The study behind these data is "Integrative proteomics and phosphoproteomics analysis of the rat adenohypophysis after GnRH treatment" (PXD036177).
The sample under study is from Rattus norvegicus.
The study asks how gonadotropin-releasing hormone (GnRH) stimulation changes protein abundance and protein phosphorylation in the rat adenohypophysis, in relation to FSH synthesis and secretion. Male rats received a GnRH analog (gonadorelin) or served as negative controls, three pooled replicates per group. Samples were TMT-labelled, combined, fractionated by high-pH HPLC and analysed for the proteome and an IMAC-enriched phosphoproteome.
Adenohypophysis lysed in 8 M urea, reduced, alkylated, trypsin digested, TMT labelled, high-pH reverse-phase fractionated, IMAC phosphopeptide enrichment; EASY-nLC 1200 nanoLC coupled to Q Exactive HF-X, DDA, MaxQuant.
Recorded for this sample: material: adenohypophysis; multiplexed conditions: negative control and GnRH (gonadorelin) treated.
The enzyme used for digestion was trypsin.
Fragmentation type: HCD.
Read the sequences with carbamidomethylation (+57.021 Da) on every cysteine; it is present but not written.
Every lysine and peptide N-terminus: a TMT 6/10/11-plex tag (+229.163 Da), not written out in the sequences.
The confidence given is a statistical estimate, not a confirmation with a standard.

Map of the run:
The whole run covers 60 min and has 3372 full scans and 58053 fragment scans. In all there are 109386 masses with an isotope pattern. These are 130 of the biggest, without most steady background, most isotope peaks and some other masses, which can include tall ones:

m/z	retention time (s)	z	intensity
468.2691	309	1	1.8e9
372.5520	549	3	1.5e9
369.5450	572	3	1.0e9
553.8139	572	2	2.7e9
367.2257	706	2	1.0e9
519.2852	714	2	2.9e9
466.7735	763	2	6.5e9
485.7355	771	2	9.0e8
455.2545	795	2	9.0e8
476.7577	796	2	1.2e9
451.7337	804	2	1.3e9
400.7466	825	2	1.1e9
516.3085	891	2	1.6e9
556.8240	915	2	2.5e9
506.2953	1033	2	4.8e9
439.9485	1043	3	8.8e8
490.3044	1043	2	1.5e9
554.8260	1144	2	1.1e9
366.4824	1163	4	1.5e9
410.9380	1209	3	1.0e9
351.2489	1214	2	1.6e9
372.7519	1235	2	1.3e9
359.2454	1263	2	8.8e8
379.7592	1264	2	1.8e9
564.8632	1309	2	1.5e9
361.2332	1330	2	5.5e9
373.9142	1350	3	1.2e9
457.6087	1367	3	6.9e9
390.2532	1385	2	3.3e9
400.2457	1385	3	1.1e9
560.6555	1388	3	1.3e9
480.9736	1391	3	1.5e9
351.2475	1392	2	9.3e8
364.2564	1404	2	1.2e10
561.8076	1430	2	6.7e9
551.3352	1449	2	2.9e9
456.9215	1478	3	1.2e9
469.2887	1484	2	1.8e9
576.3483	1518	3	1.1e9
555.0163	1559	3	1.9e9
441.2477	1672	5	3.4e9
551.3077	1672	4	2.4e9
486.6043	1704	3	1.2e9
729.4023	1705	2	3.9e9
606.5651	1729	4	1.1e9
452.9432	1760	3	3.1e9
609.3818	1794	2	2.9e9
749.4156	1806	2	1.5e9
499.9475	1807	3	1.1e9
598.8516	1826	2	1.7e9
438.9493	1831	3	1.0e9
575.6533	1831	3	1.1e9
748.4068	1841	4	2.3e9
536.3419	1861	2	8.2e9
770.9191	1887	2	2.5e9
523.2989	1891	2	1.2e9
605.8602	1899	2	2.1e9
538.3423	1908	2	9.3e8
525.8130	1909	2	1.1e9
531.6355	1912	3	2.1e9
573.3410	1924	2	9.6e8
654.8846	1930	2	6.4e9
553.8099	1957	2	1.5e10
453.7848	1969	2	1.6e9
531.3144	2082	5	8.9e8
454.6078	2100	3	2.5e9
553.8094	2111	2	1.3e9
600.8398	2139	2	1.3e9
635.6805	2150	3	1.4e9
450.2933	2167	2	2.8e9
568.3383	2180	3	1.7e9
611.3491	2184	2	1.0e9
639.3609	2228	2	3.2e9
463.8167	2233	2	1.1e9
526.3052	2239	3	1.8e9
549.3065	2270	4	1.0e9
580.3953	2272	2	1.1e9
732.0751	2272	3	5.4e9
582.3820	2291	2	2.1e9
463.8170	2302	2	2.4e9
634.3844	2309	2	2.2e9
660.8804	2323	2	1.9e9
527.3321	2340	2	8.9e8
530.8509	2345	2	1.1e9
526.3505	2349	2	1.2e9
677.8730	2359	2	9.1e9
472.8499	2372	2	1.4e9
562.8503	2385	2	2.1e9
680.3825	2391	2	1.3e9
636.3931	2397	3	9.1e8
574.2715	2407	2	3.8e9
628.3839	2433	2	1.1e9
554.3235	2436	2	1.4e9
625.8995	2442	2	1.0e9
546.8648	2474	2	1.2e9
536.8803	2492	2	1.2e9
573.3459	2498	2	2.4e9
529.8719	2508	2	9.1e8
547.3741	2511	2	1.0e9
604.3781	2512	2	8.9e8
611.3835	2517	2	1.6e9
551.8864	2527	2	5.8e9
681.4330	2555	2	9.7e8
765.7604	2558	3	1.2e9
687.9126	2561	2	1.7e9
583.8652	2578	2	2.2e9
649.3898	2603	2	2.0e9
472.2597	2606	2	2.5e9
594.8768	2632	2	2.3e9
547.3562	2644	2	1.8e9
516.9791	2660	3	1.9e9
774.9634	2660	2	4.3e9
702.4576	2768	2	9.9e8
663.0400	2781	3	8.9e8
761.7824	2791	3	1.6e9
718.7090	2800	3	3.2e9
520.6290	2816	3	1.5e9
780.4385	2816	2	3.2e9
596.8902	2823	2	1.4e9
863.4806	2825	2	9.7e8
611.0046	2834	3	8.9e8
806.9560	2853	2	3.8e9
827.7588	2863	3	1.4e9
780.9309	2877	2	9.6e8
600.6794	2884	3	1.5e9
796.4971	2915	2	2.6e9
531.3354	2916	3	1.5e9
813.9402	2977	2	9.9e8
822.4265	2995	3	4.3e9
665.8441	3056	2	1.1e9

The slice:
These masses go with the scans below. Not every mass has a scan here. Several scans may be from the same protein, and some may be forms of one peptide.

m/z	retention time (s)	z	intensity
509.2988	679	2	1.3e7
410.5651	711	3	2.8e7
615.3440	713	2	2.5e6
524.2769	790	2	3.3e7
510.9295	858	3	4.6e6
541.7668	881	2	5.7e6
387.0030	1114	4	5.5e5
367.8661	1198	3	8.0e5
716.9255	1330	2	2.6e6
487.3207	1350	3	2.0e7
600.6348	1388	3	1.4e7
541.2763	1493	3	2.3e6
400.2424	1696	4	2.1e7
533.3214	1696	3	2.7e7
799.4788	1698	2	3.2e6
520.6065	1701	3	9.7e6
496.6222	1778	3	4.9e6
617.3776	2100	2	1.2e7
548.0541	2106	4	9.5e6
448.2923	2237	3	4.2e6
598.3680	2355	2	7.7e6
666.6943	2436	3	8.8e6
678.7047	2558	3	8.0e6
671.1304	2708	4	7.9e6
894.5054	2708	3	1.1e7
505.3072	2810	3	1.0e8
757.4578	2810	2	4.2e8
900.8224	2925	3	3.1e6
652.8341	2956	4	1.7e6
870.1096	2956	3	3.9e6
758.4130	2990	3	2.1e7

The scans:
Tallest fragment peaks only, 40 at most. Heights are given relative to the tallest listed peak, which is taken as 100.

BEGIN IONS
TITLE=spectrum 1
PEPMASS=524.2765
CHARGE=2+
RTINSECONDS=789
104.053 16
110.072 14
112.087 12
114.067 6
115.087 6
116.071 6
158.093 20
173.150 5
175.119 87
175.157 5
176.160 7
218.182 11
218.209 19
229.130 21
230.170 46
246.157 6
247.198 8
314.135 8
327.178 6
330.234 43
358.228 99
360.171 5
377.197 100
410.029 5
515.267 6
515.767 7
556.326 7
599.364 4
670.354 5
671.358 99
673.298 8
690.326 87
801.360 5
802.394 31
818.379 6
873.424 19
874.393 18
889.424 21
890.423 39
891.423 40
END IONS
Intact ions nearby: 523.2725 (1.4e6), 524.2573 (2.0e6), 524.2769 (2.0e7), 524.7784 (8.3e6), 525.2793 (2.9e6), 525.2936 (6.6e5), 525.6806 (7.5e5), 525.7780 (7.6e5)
Assigned peaks: y3 377.197, b1 358.228, b4 671.358, y6 690.326, y1 175.119, whole tag 230.170, a1 330.234, b5 802.394, y2-17 229.130, y1-17 158.093, b6 873.424, immonium M 104.053, immonium R-17 112.087, PTD internal 314.135, y6-17 673.298, precursor-17^2 515.767, b3 556.326, precursor-18^2 515.267, y2 246.157, y3-17 360.171
Likeliest peptide: QPTDMAR
Confidence: 95%
From: Calcium-dependent secretion activator 1 (Cadps, Q62717)

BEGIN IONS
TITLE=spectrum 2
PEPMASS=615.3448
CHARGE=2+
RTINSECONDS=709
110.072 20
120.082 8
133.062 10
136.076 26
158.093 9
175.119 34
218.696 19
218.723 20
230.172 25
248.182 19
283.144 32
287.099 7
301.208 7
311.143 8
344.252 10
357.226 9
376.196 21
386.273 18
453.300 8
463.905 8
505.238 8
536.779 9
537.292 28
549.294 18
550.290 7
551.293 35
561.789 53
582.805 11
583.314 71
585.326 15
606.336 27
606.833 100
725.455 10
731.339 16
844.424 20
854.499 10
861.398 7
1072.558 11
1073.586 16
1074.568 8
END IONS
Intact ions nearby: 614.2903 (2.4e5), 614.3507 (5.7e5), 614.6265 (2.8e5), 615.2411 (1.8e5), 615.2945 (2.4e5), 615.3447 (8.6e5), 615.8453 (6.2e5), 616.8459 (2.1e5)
Assigned peaks: precursor-17^2 606.833, y1 175.119, precursor-18^2 606.336, whole tag 230.172, y4 376.196, y8 844.424, b1 386.273, y7 731.339, b4 725.455, b5 854.499, y1-17 158.093, y5 505.238
Likeliest peptide: RLPEESGGR
Confidence: 99%
From: RNA-binding protein 15 (Rbm15, M0R3Z8)

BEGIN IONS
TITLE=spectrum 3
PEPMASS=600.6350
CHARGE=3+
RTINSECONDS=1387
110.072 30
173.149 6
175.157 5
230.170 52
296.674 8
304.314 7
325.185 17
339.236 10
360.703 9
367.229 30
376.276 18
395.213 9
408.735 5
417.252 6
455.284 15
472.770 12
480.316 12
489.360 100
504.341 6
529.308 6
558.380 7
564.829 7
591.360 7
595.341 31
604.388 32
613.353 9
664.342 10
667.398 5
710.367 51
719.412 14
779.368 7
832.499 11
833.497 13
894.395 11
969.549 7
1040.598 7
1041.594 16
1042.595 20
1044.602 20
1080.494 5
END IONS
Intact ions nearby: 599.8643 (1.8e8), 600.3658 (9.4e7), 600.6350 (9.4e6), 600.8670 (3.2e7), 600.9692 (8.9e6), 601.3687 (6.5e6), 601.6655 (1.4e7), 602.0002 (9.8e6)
Assigned peaks: whole tag 230.170, immonium H 110.072, b5^2 325.185, b3 455.284, y8 894.395, y6 664.342, b6^2 360.703, b7-18^2 395.213, b4^2 296.674, y7 779.368, y10 1080.494
Likeliest peptide: APGHGASVDDSPFGTR
Confidence: 90%
From: PPFIA binding protein 1 (Ppfibp1, A0A8I6ATF2)

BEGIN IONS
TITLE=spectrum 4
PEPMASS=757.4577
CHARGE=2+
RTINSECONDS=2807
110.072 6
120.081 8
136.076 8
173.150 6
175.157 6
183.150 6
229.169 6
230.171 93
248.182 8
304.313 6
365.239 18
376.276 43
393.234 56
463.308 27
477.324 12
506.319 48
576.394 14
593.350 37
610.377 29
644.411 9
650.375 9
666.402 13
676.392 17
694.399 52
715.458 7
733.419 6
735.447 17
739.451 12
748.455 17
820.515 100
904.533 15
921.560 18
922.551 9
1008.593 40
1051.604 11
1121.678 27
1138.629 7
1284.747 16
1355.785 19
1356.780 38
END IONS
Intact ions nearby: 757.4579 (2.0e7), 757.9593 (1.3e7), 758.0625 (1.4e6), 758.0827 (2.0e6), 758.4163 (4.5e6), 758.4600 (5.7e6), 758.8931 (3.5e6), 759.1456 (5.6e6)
Assigned peaks: y5 820.515, whole tag 230.171, b1 393.234, b4 694.399, b2 506.319, y1 376.276, y7 1008.593, b3 593.350, y3 610.377, y8 1121.678, y2 463.308, y6 921.560, a1 365.239, precursor-18^2 748.455, b4-18 676.392, b6 904.533, a4 666.402, b7 1051.604, immonium F 120.081, immonium Y 136.076, b8 1138.629
Likeliest peptide: YLSTPIFSK
Confidence: 99%
From: Glutathione S-transferase Mu 1 (Gstm1, P04905)

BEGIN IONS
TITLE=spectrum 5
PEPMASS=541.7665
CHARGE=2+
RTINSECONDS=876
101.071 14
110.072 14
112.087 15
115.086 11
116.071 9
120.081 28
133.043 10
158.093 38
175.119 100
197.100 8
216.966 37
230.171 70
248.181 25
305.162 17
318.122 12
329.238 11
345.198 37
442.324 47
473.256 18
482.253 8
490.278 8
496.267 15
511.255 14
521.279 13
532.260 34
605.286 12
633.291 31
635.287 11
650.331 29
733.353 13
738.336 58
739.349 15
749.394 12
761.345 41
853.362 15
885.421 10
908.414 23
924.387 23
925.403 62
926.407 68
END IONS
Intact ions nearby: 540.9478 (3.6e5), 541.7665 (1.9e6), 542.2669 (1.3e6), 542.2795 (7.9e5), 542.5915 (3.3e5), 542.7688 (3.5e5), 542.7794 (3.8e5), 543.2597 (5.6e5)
Assigned peaks: y1 175.119, whole tag 230.171, y6 738.336, b5 761.345, y1-17 158.093, b1 345.198, b4 633.291, immonium F 120.081, b6 908.414, b3 473.256, y2-17 305.162, immonium R-17 112.087, immonium Q 101.071, a5 733.353, immonium C(cam) 133.043
Likeliest peptide: DAGCQFR
Confidence: 98%
From: Calmodulin-regulated spectrin-associated protein 1 (Camsap1, D3Z8E6)

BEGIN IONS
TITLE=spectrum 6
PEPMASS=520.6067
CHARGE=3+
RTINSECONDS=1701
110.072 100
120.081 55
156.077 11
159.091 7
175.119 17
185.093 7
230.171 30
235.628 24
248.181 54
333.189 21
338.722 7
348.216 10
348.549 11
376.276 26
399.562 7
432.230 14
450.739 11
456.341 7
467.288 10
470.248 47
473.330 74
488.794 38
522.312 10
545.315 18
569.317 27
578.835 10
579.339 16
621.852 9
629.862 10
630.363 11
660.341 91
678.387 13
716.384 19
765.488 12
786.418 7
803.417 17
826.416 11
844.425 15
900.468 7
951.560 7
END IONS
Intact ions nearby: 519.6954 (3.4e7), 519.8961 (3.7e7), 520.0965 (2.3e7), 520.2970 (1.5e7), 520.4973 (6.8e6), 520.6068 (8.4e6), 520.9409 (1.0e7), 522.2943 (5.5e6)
Assigned peaks: immonium H 110.072, b4 660.341, immonium F 120.081, y4 470.248, whole tag 230.171, y5 569.317, y4^2 235.628, y3 333.189, y6 716.384, b3 545.315, y1 175.119, y7 803.417, b6 844.425, b2 432.230, b6-18 826.416, y8^2 450.739, PS internal 185.093, y8 900.468
Likeliest peptide: DSLDPSFVHASR
Confidence: 99%
From: KH domain-containing, RNA-binding, signal transduction-associated protein 2 (Khdrbs2, Q920F3)

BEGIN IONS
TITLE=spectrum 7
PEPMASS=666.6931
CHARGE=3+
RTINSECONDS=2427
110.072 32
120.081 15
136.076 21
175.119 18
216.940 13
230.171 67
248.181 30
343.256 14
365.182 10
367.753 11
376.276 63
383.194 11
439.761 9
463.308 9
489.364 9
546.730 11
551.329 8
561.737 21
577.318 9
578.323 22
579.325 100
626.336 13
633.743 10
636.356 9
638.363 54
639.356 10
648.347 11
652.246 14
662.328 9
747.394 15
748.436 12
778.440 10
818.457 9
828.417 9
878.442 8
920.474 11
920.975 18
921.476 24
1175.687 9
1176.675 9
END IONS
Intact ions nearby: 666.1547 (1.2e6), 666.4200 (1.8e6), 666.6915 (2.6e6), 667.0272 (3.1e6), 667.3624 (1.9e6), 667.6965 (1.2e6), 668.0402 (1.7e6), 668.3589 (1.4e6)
Assigned peaks: whole tag 230.171, y1 175.119, b5 747.394, b1 343.256, y8^2 626.336, y12^2 828.417, y5^2 439.761, b6 878.442
Likeliest peptide: LMASDMIESCVKR
Confidence: 90%
From: Calcium-dependent secretion activator 1 (Cadps, Q62717)

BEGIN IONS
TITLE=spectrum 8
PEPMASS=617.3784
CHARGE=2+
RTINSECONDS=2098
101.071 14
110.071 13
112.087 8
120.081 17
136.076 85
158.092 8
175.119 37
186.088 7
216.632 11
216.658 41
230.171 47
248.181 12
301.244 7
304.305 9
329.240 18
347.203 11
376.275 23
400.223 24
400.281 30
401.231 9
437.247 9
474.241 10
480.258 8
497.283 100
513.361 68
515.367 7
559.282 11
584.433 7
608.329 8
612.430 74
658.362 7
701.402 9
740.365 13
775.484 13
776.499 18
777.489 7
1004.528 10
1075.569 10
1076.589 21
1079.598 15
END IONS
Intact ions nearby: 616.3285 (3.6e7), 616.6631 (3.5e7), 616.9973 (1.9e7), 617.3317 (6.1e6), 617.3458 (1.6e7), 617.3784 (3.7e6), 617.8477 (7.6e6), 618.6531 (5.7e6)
Assigned peaks: whole tag 230.171, y1 376.275, b2 474.241, b4 658.362
Likeliest peptide: DELASLK
Confidence: 75%
Close rivals: DEIASLK (15%)
Leucine and isoleucine cannot be told apart here.
From: PPFIA binding protein 1 (Ppfibp1, A0A8I6ATF2)
Probably mixed in: VALVYGQM(+15.99)NEPPGAR, charge 3, m/z 616.33; its peaks: y1 175.119, y5 497.283, b3 513.361, b4 612.430, y7 740.365

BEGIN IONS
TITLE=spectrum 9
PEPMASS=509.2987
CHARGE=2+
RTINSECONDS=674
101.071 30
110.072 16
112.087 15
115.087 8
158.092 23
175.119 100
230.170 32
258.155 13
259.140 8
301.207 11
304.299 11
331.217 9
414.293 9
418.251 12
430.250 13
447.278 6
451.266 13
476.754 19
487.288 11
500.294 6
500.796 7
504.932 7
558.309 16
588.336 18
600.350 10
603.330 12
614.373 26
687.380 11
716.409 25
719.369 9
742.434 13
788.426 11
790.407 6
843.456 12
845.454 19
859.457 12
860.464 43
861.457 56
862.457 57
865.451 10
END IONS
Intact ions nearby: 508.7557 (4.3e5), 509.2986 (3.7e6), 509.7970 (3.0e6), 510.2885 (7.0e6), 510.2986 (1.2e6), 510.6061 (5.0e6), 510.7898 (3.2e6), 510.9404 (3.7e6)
Assigned peaks: y1 175.119, whole tag 230.170, immonium Q 101.071, b4 614.373, y1-17 158.092, immonium R-17 112.087, y2-18 258.155, b5 742.434, b2 418.251, y6 687.380, y5 600.350, b1 331.217, y2-17 259.140, precursor-18^2 iso1 500.796, precursor-18^2 500.294
Likeliest peptide: TSPVQTR
Confidence: 98%
From: FAS-associated factor 1 (Faf1, Q924K2)

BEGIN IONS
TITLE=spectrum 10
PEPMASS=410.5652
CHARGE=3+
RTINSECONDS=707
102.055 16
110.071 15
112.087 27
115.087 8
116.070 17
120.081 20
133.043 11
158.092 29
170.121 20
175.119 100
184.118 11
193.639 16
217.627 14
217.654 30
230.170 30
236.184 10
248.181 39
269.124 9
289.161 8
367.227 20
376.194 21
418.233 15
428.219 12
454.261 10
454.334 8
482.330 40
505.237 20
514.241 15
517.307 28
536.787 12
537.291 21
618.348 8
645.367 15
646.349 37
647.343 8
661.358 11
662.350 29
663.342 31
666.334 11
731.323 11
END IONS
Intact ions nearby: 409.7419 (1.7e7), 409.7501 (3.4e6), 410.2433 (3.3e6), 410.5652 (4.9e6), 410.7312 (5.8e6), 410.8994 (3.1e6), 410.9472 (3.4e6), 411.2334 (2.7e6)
The same neutral mass as scan 2, in a different charge state and at about the same time. Shared peaks include that scan's y1, y4, y5 and y7.
Assigned peaks: y1 175.119, b2-17 482.330, whole tag 230.170, y1-17 158.092, immonium R-17 112.087, y4 376.194, y5 505.237, immonium E 102.055, b1^2 193.639, y7 731.323, y3 289.161
Likeliest peptide: RLPEESGGR
Confidence: 99%
From: RNA-binding protein 15 (Rbm15, M0R3Z8)

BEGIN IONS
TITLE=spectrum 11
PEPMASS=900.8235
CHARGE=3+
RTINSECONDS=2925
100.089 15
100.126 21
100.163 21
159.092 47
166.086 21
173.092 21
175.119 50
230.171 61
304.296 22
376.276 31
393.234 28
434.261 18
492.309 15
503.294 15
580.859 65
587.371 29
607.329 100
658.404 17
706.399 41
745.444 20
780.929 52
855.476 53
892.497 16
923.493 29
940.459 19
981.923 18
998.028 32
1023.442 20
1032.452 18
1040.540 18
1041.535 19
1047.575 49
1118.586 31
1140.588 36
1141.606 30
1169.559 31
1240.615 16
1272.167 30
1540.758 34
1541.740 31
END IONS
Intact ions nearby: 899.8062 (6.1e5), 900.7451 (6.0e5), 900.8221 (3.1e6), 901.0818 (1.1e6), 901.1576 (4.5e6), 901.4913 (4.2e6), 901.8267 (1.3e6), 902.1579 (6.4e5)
Assigned peaks: b3 607.329, b6^2 580.859, whole tag 230.171, y7 855.476, b10^2 780.929, y1 175.119, y17^2 1047.575, b4 706.399, y10 1140.588, y14 1540.758, y16^2 998.028, b13^2 923.493, b1 393.234, y9 1041.535, b15^2 1040.540, b2 492.309
Likeliest peptide: YVDVPKPGMDVADAYVTFVR
Confidence: 99%
From: Calcium-dependent secretion activator 1 (Cadps, Q62717)

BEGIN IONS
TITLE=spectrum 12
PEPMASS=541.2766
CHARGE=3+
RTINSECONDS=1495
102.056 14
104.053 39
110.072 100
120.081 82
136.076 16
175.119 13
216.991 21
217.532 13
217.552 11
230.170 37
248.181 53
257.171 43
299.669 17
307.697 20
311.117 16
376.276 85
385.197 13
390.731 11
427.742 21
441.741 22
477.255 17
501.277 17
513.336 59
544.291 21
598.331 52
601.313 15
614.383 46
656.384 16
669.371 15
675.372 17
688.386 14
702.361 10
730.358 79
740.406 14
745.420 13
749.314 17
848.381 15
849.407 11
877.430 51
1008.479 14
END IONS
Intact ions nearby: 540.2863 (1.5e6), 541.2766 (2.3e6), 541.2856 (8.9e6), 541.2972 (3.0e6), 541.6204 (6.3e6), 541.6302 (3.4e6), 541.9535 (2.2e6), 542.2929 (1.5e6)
Assigned peaks: immonium H 110.072, immonium M 104.053, whole tag 230.170, b4 675.372, y6 749.314, immonium Y 136.076, y7 848.381, y1 175.119
Likeliest peptide: MVQSVVYCHGGR
Confidence: 90%
From: Long-chain-fatty-acid--CoA ligase 6 (Acsl6, P33124)

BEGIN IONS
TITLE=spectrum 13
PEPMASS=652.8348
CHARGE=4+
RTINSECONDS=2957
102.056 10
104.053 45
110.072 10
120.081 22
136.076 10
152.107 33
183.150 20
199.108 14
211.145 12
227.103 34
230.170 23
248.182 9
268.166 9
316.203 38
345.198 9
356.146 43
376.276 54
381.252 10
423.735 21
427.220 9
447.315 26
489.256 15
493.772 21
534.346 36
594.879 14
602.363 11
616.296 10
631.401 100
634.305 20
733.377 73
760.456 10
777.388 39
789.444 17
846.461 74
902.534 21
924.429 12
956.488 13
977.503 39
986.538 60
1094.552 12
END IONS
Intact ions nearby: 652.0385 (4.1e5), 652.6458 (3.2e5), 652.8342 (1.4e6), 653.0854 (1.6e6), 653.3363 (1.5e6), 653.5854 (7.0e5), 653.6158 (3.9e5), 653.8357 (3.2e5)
Assigned peaks: y4 631.401, b6 846.461, b5 733.377, y7 986.538, y1 376.276, immonium M 104.053, PEE internal 356.146, b7 977.503, y4^2 316.203, y3 534.346, PE internal 227.103, y2 447.315, whole tag 230.170, y7^2 493.772, LP-28 internal 183.150, b4 634.305, PE-28 internal 199.108, LP internal 211.145, b4-18 616.296, immonium E 102.056, b1 345.198
Likeliest peptide: N(+0.98)GMTVLMMGSADALPEEPSAK
Confidence: 98%
From: Ubiquitin carboxyl-terminal hydrolase (Usp14, Q5U2N2)

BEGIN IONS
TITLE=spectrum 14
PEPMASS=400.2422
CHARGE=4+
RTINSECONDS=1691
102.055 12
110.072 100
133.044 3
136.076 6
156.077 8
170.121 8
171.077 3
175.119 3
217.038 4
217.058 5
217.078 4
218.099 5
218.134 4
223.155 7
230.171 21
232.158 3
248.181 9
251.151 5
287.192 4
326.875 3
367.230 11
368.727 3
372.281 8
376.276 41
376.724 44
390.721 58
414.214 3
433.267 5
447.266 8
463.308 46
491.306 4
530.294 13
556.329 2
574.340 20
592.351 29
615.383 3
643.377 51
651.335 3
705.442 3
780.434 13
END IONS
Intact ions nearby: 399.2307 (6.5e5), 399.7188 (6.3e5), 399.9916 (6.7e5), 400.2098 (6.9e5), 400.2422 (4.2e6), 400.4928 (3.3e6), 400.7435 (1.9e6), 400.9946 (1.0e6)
Assigned peaks: immonium H 110.072, b4^2 390.721, b3 643.377, y2 463.308, y1 376.276, y3 592.351, whole tag 230.171, y3-18 574.340, b2 530.294, b4 780.434, immonium E 102.055, b1 367.230, b5^2 447.266, y2-18^2 223.155, immonium Y 136.076, LH internal 251.151, y4 705.442, y2^2 232.158, a3 615.383, YLH internal 414.214
Likeliest peptide: HYLHIIESK
Confidence: 99%
From: Phenylalanine--tRNA ligase beta subunit (Farsb, Q68FT7)

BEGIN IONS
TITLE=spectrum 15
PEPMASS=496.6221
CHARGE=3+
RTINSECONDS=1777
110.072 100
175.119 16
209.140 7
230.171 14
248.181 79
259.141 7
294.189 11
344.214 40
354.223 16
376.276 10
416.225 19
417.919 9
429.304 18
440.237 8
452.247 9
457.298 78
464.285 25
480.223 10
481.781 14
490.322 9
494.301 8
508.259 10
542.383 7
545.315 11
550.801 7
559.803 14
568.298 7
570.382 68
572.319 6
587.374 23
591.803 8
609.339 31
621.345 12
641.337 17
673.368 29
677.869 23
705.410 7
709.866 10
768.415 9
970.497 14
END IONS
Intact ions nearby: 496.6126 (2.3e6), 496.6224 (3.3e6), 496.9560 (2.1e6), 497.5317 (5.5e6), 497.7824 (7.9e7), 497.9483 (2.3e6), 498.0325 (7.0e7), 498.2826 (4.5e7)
Assigned peaks: b4 673.368, y3 587.374, whole tag 230.171, y3^2 294.189, b3 545.315, y1 376.276, y2 490.322
Likeliest peptide: DVTQLDPNK
Confidence: 90%
From: FAS-associated factor 1 (Faf1, Q924K2)
Probably mixed in: DYLVSLQHQR, charge 3, m/z 496.61; its peaks: y1 175.119, y3 440.237, b2 508.259, y4 568.298, b3 621.345, y6 768.415

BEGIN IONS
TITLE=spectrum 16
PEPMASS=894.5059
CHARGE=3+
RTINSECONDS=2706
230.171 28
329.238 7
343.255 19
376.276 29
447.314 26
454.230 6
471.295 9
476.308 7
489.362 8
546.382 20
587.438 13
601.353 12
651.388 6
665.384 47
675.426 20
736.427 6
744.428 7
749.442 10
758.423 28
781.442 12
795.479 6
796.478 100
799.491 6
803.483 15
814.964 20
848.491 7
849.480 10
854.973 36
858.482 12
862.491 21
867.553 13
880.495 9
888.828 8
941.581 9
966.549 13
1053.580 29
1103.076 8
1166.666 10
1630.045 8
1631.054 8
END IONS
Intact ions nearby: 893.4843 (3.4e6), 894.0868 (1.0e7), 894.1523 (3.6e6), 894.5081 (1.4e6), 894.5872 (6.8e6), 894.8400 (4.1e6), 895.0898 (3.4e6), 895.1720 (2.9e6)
Assigned peaks: b7^2 665.384, y7 1053.580, y1 376.276, b8^2 758.423, whole tag 230.171, y2 447.314, y4 675.426, b9^2 814.964, y3 546.382, y5 803.483, y6 966.549, b6^2 601.353, b10^2 858.482, b10-18^2 849.480, y8 1166.666, b4 941.581, b4^2 471.295, precursor-17^3 888.828
Likeliest peptide: KPEQPYQWLSYQEVAK
Confidence: 99%
From: Long-chain-fatty-acid--CoA ligase 6 (Acsl6, P33124)

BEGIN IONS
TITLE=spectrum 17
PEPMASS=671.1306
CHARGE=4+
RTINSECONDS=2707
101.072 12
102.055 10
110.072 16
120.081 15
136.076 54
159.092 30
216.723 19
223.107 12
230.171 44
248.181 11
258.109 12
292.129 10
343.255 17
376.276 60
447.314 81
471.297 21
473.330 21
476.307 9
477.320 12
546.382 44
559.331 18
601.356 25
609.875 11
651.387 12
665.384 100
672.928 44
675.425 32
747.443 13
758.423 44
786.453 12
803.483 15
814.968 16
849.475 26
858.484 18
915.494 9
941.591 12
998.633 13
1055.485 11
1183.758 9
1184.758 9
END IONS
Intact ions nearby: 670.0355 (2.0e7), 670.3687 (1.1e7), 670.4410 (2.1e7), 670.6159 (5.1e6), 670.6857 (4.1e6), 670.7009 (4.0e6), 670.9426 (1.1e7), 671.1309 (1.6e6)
Same neutral mass as scan 16, in a different charge state and at about the same time. The peaks in common include that scan's b8^2, b9^2, b10^2, y1, y2, y3, y4 and y5.
Assigned peaks: b7^2 665.384, y2 447.314, y1 376.276, immonium Y 136.076, whole tag 230.171, b8^2 758.423, y3 546.382, y4 675.425, immonium W 159.092, b10-18^2 849.475, b6^2 601.356, b4^2 471.297, b10^2 858.484, b9^2 814.968, y5 803.483, y5-17 786.453, immonium Q 101.072, EQ internal 258.109, b4 941.591, immonium E 102.055, YQ internal 292.129
Likeliest peptide: KPEQPYQWLSYQEVAK
Confidence: 99%
From: Long-chain-fatty-acid--CoA ligase 6 (Acsl6, P33124)

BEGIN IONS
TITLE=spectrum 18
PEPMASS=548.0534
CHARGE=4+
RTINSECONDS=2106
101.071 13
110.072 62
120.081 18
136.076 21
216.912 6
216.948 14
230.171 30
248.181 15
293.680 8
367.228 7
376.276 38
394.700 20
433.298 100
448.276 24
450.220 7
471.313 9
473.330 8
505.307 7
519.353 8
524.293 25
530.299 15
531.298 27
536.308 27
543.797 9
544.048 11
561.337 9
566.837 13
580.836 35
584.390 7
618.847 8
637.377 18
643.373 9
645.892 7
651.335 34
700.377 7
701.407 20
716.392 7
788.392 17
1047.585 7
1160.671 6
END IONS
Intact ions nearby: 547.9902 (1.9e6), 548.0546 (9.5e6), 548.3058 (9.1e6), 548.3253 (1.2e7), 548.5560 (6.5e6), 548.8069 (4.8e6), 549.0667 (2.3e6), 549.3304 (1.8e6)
Assigned peaks: immonium H 110.072, y1 376.276, b9^2 580.836, y3 651.335, whole tag 230.171, y2 536.308, b8^2 524.293, b11^2 701.407, y4^2 394.700, b10^2 637.377, immonium F 120.081, y4 788.392, immonium Q 101.071, precursor-17^4 iso1 544.048, precursor-17^4 543.797, b3^2 293.680, b4-17 716.392, b8 1047.585, y5-17^2 450.220, b9 1160.671
Likeliest peptide: RAEFLGSGLLQHDCK
Confidence: 99%
From: Long-chain-fatty-acid--CoA ligase 6 (Acsl6, P33124)

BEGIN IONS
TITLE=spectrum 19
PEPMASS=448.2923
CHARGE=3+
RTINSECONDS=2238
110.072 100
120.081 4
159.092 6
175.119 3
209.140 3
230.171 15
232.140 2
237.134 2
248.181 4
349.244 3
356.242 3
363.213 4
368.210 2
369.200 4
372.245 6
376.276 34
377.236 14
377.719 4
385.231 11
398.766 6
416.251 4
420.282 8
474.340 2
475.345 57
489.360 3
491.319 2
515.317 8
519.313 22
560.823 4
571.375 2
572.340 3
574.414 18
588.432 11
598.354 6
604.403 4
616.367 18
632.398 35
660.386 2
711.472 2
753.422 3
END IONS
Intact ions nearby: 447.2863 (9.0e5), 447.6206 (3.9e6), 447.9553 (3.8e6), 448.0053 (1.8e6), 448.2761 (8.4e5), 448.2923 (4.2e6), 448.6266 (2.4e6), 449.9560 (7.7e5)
Assigned peaks: immonium H 110.072, y2 475.345, b4 632.398, y1 376.276, b3 519.313, y3 574.414, whole tag 230.171, b5^2 385.231, b2 372.245, immonium F 120.081, a4 604.403, HV-28 internal 209.140, y4^2 356.242, HV internal 237.134, a3 491.319, y4 711.472
Likeliest peptide: AAFLHVVK
Confidence: 99%
From: Calmodulin-regulated spectrin-associated protein 1 (Camsap1, D3Z8E6)

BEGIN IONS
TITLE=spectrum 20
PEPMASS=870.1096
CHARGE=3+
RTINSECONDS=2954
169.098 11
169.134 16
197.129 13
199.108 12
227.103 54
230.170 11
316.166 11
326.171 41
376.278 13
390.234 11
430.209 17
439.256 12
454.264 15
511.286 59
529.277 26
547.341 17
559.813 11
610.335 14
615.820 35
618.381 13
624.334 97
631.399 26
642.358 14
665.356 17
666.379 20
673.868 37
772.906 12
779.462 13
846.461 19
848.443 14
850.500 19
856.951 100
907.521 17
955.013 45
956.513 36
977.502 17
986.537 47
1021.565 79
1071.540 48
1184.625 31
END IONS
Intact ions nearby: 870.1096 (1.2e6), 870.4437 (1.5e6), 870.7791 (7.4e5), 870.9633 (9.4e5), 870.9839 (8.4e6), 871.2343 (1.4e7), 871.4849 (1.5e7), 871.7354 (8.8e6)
The same neutral mass as scan 13, in a different charge state and at about the same time. Shared peaks include scan 13's b6, b7, y1, y4 and y7.
Assigned peaks: y7 986.537, y4 631.399, b6 846.461, b7 977.502, y1 376.278, whole tag 230.170
Likeliest peptide: N(+0.98)GMTVLMMGSADALPEEPSAK
Confidence: 65%
Close rivals: another sequence or form (35%)
From: Ubiquitin carboxyl-terminal hydrolase (Usp14, Q5U2N2), if the peptide is right

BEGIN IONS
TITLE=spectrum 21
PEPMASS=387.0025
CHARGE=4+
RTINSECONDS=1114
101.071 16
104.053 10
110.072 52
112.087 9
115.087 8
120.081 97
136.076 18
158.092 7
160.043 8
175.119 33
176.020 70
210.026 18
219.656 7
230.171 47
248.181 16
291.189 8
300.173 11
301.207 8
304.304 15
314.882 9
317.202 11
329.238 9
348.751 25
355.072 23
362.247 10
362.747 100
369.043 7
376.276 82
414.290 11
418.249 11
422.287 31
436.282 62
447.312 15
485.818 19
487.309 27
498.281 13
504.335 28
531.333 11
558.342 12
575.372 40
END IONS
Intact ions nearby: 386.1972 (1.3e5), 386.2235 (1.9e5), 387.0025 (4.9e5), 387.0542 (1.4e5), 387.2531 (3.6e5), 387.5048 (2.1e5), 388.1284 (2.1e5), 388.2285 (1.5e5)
Assigned peaks: b2^2 362.747, immonium F 120.081, y1 376.276, b3^2 436.282, immonium H 110.072, whole tag 230.171, y3 575.372, y2 504.335, y2-17 487.309, b4^2 485.818, immonium Q 101.071, y3-17 558.342, b3^3 291.189
Likeliest peptide: KHFVAQK
Confidence: 95%
From: Phosphatidylinositol 5-phosphate 4-kinase type-2 alpha (Pip4k2a, Q9R0I8)

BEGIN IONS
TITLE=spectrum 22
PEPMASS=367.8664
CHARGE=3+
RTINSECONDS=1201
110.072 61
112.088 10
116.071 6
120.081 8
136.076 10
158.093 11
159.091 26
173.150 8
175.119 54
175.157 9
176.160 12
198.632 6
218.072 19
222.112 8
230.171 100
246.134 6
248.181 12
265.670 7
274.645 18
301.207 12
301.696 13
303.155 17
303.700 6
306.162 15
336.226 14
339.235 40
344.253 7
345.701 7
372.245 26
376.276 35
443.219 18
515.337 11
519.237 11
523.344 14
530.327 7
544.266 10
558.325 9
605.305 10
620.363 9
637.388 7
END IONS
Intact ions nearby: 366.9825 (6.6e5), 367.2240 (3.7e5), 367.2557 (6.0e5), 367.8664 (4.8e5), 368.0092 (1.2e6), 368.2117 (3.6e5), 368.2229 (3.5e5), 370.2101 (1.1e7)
Assigned peaks: whole tag 230.171, immonium H 110.072, y1 175.119, b2 372.245, immonium W 159.091, y3 443.219, y2 306.162, b1 301.207, y1-17 158.093, immonium R-17 112.088, y4 544.266, b3 558.325, y3^2 222.112, a2 344.253, a3 530.327
Likeliest peptide: AAWTHMR
Confidence: 99%
From: RNA-binding protein 15 (Rbm15, M0R3Z8)

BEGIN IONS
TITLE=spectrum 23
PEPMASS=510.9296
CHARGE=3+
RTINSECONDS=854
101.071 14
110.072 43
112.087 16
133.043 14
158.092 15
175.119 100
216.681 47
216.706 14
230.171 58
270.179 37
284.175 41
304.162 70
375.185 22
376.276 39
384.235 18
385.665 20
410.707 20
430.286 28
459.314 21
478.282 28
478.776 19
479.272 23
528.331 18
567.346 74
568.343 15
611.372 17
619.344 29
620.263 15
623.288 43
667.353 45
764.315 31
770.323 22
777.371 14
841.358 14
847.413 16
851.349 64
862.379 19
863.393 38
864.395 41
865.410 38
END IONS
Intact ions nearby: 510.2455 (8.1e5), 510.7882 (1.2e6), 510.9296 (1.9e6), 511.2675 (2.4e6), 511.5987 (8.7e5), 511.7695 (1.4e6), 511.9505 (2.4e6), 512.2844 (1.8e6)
Assigned peaks: y1 175.119, b3 567.346, y2 304.162, y9 851.349, whole tag 230.171, immonium H 110.072, b3^2 284.175, y8 764.315, b2 430.286, b5^2 384.235, immonium R-17 112.087, y1-17 158.092, y6 620.263
Likeliest peptide: ISHLSGSGSGDER
Confidence: 99%
From: RNA-binding protein 15 (Rbm15, M0R3Z8)

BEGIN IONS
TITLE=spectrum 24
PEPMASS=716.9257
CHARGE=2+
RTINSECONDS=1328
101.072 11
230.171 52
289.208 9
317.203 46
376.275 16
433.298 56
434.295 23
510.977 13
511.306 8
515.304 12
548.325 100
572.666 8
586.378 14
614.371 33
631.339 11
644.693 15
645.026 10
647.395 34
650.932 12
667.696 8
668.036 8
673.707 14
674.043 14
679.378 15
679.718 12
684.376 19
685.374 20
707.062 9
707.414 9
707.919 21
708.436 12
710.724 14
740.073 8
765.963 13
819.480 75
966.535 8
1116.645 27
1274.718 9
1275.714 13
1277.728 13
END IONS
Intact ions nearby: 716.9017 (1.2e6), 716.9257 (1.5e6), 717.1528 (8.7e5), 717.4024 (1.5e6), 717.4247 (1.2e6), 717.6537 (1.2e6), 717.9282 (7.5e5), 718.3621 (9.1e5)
Assigned peaks: y6 819.480, whole tag 230.171, b1 317.203, b4 614.371, y9 1116.645, precursor-18^2 707.919, y1 376.275, a4 586.378, b3 515.304, a1 289.208
Likeliest peptide: SPTVPTSGTK
Confidence: 90%
From: Calmodulin-regulated spectrin-associated protein 1 (Camsap1, D3Z8E6)

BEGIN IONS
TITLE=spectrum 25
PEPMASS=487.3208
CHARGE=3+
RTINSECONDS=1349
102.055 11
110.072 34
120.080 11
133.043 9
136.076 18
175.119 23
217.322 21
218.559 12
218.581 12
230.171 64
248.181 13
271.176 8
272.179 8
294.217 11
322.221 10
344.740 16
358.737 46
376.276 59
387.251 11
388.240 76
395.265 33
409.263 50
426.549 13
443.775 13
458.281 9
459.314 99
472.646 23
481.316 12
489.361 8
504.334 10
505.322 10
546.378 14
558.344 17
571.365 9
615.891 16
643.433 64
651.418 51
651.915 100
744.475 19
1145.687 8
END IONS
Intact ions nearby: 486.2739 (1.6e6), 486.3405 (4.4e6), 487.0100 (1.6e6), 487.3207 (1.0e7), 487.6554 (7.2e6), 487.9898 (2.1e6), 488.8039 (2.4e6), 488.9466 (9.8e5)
Assigned peaks: whole tag 230.171, y4 643.433, y1 376.276, b3^2 409.263, b2^2 358.737, y5 744.475, y3 546.378, precursor-18^3 481.316, immonium E 102.055, b1^2 294.217, y4^2 322.221, y2 489.361
Likeliest peptide: KETPGLK
Confidence: 99%
From: Long-chain-fatty-acid--CoA ligase 6 (Acsl6, P33124)

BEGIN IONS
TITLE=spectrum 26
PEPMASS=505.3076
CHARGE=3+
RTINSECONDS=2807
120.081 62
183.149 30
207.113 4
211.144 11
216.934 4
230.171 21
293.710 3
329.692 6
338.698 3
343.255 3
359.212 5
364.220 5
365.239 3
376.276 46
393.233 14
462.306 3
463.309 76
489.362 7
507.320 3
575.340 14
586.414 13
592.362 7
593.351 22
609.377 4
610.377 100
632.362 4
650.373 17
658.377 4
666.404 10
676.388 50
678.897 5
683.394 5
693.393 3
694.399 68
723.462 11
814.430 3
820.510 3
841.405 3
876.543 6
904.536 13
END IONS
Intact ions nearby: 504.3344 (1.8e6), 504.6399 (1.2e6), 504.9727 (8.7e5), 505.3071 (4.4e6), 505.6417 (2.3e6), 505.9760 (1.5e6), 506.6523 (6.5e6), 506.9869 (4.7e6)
The same neutral mass as scan 4, at another charge and at about the same time. Recurring here: that scan's b1, b3, b4, b6, y1, y2, y3 and y5.
Assigned peaks: y3 610.377, y2 463.309, b4 694.399, immonium F 120.081, b4-18 676.388, y1 376.276, PI-28 internal 183.149, b3 593.351, whole tag 230.171, b3-18 575.340, b1 393.233, b6 904.536, PI internal 211.144, y4 723.462, a4 666.404, y3-18 592.362, a6 876.543, y5 820.510, a1 365.239
Likeliest peptide: YLSTPIFSK
Confidence: 99%
From: Glutathione S-transferase Mu 1 (Gstm1, P04905)

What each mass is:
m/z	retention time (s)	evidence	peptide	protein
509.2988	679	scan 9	TSPVQTR	Faf1
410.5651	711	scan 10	RLPEESGGR	Rbm15
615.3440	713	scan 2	RLPEESGGR	Rbm15
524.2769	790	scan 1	QPTDMAR	Cadps
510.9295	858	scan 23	ISHLSGSGSGDER	Rbm15
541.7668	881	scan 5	DAGCQFR	Camsap1
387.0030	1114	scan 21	KHFVAQK	Pip4k2a
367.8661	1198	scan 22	AAWTHMR	Rbm15
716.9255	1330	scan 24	SPTVPTSGTK	Camsap1
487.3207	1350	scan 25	KETPGLK	Acsl6
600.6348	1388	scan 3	APGHGASVDDSPFGTR	Ppfibp1
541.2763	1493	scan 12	MVQSVVYCHGGR	Acsl6
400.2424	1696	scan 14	HYLHIIESK	Farsb
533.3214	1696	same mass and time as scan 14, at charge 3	HYLHIIESK	Farsb
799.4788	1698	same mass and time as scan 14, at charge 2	HYLHIIESK	Farsb
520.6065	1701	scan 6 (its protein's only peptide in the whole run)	DSLDPSFVHASR	Khdrbs2 (rests on one peptide)
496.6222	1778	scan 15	DVTQLDPNK	Faf1
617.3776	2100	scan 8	DELASLK (I or L uncertain)	Ppfibp1
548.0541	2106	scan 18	RAEFLGSGLLQHDCK	Acsl6
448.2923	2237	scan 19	AAFLHVVK	Camsap1
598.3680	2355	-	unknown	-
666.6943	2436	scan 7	LMASDMIESCVKR	Cadps
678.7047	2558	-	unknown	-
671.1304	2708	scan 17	KPEQPYQWLSYQEVAK	Acsl6
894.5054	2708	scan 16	KPEQPYQWLSYQEVAK	Acsl6
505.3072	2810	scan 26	YLSTPIFSK	Gstm1
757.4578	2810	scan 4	YLSTPIFSK	Gstm1
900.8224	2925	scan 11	YVDVPKPGMDVADAYVTFVR	Cadps
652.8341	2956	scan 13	N(+0.98)GMTVLMMGSADALPEEPSAK	Usp14
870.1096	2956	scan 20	N(+0.98)GMTVLMMGSADALPEEPSAK (uncertain)	Usp14, if the peptide is right
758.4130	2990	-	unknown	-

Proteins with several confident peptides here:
- Scans 1, 7 and 11: 3 peptides of Calcium-dependent secretion activator 1 (Cadps, Q62717). These scans cover residues 135-141, 1034-1046 and 1155-1174 of its 1289 residues.
- Scans 2, 10, 22 and 23: 3 peptides of RNA-binding protein 15 (Rbm15, M0R3Z8). These scans cover residues 203-215, 504-510 and 642-650 of its 962 residues.
- Scans 3 and 8: 2 peptides of PPFIA binding protein 1 (Ppfibp1, A0A8I6ATF2). These scans cover residues 264-270 and 506-521 of its 1022 residues.
- Scans 5, 19 and 24: 3 peptides of Calmodulin-regulated spectrin-associated protein 1 (Camsap1, D3Z8E6). These scans cover residues 930-937, 1062-1071 and 1520-1526 of its 1604 residues.
- Scans 9 and 15: 2 peptides of FAS-associated factor 1 (Faf1, Q924K2). These scans cover residues 268-274 and 622-630 of its 649 residues.
- Scans 12, 16, 17, 18 and 25: 4 peptides of Long-chain-fatty-acid--CoA ligase 6 (Acsl6, P33124). These scans cover residues 113-143, 216-222 and 329-340 of its 697 residues.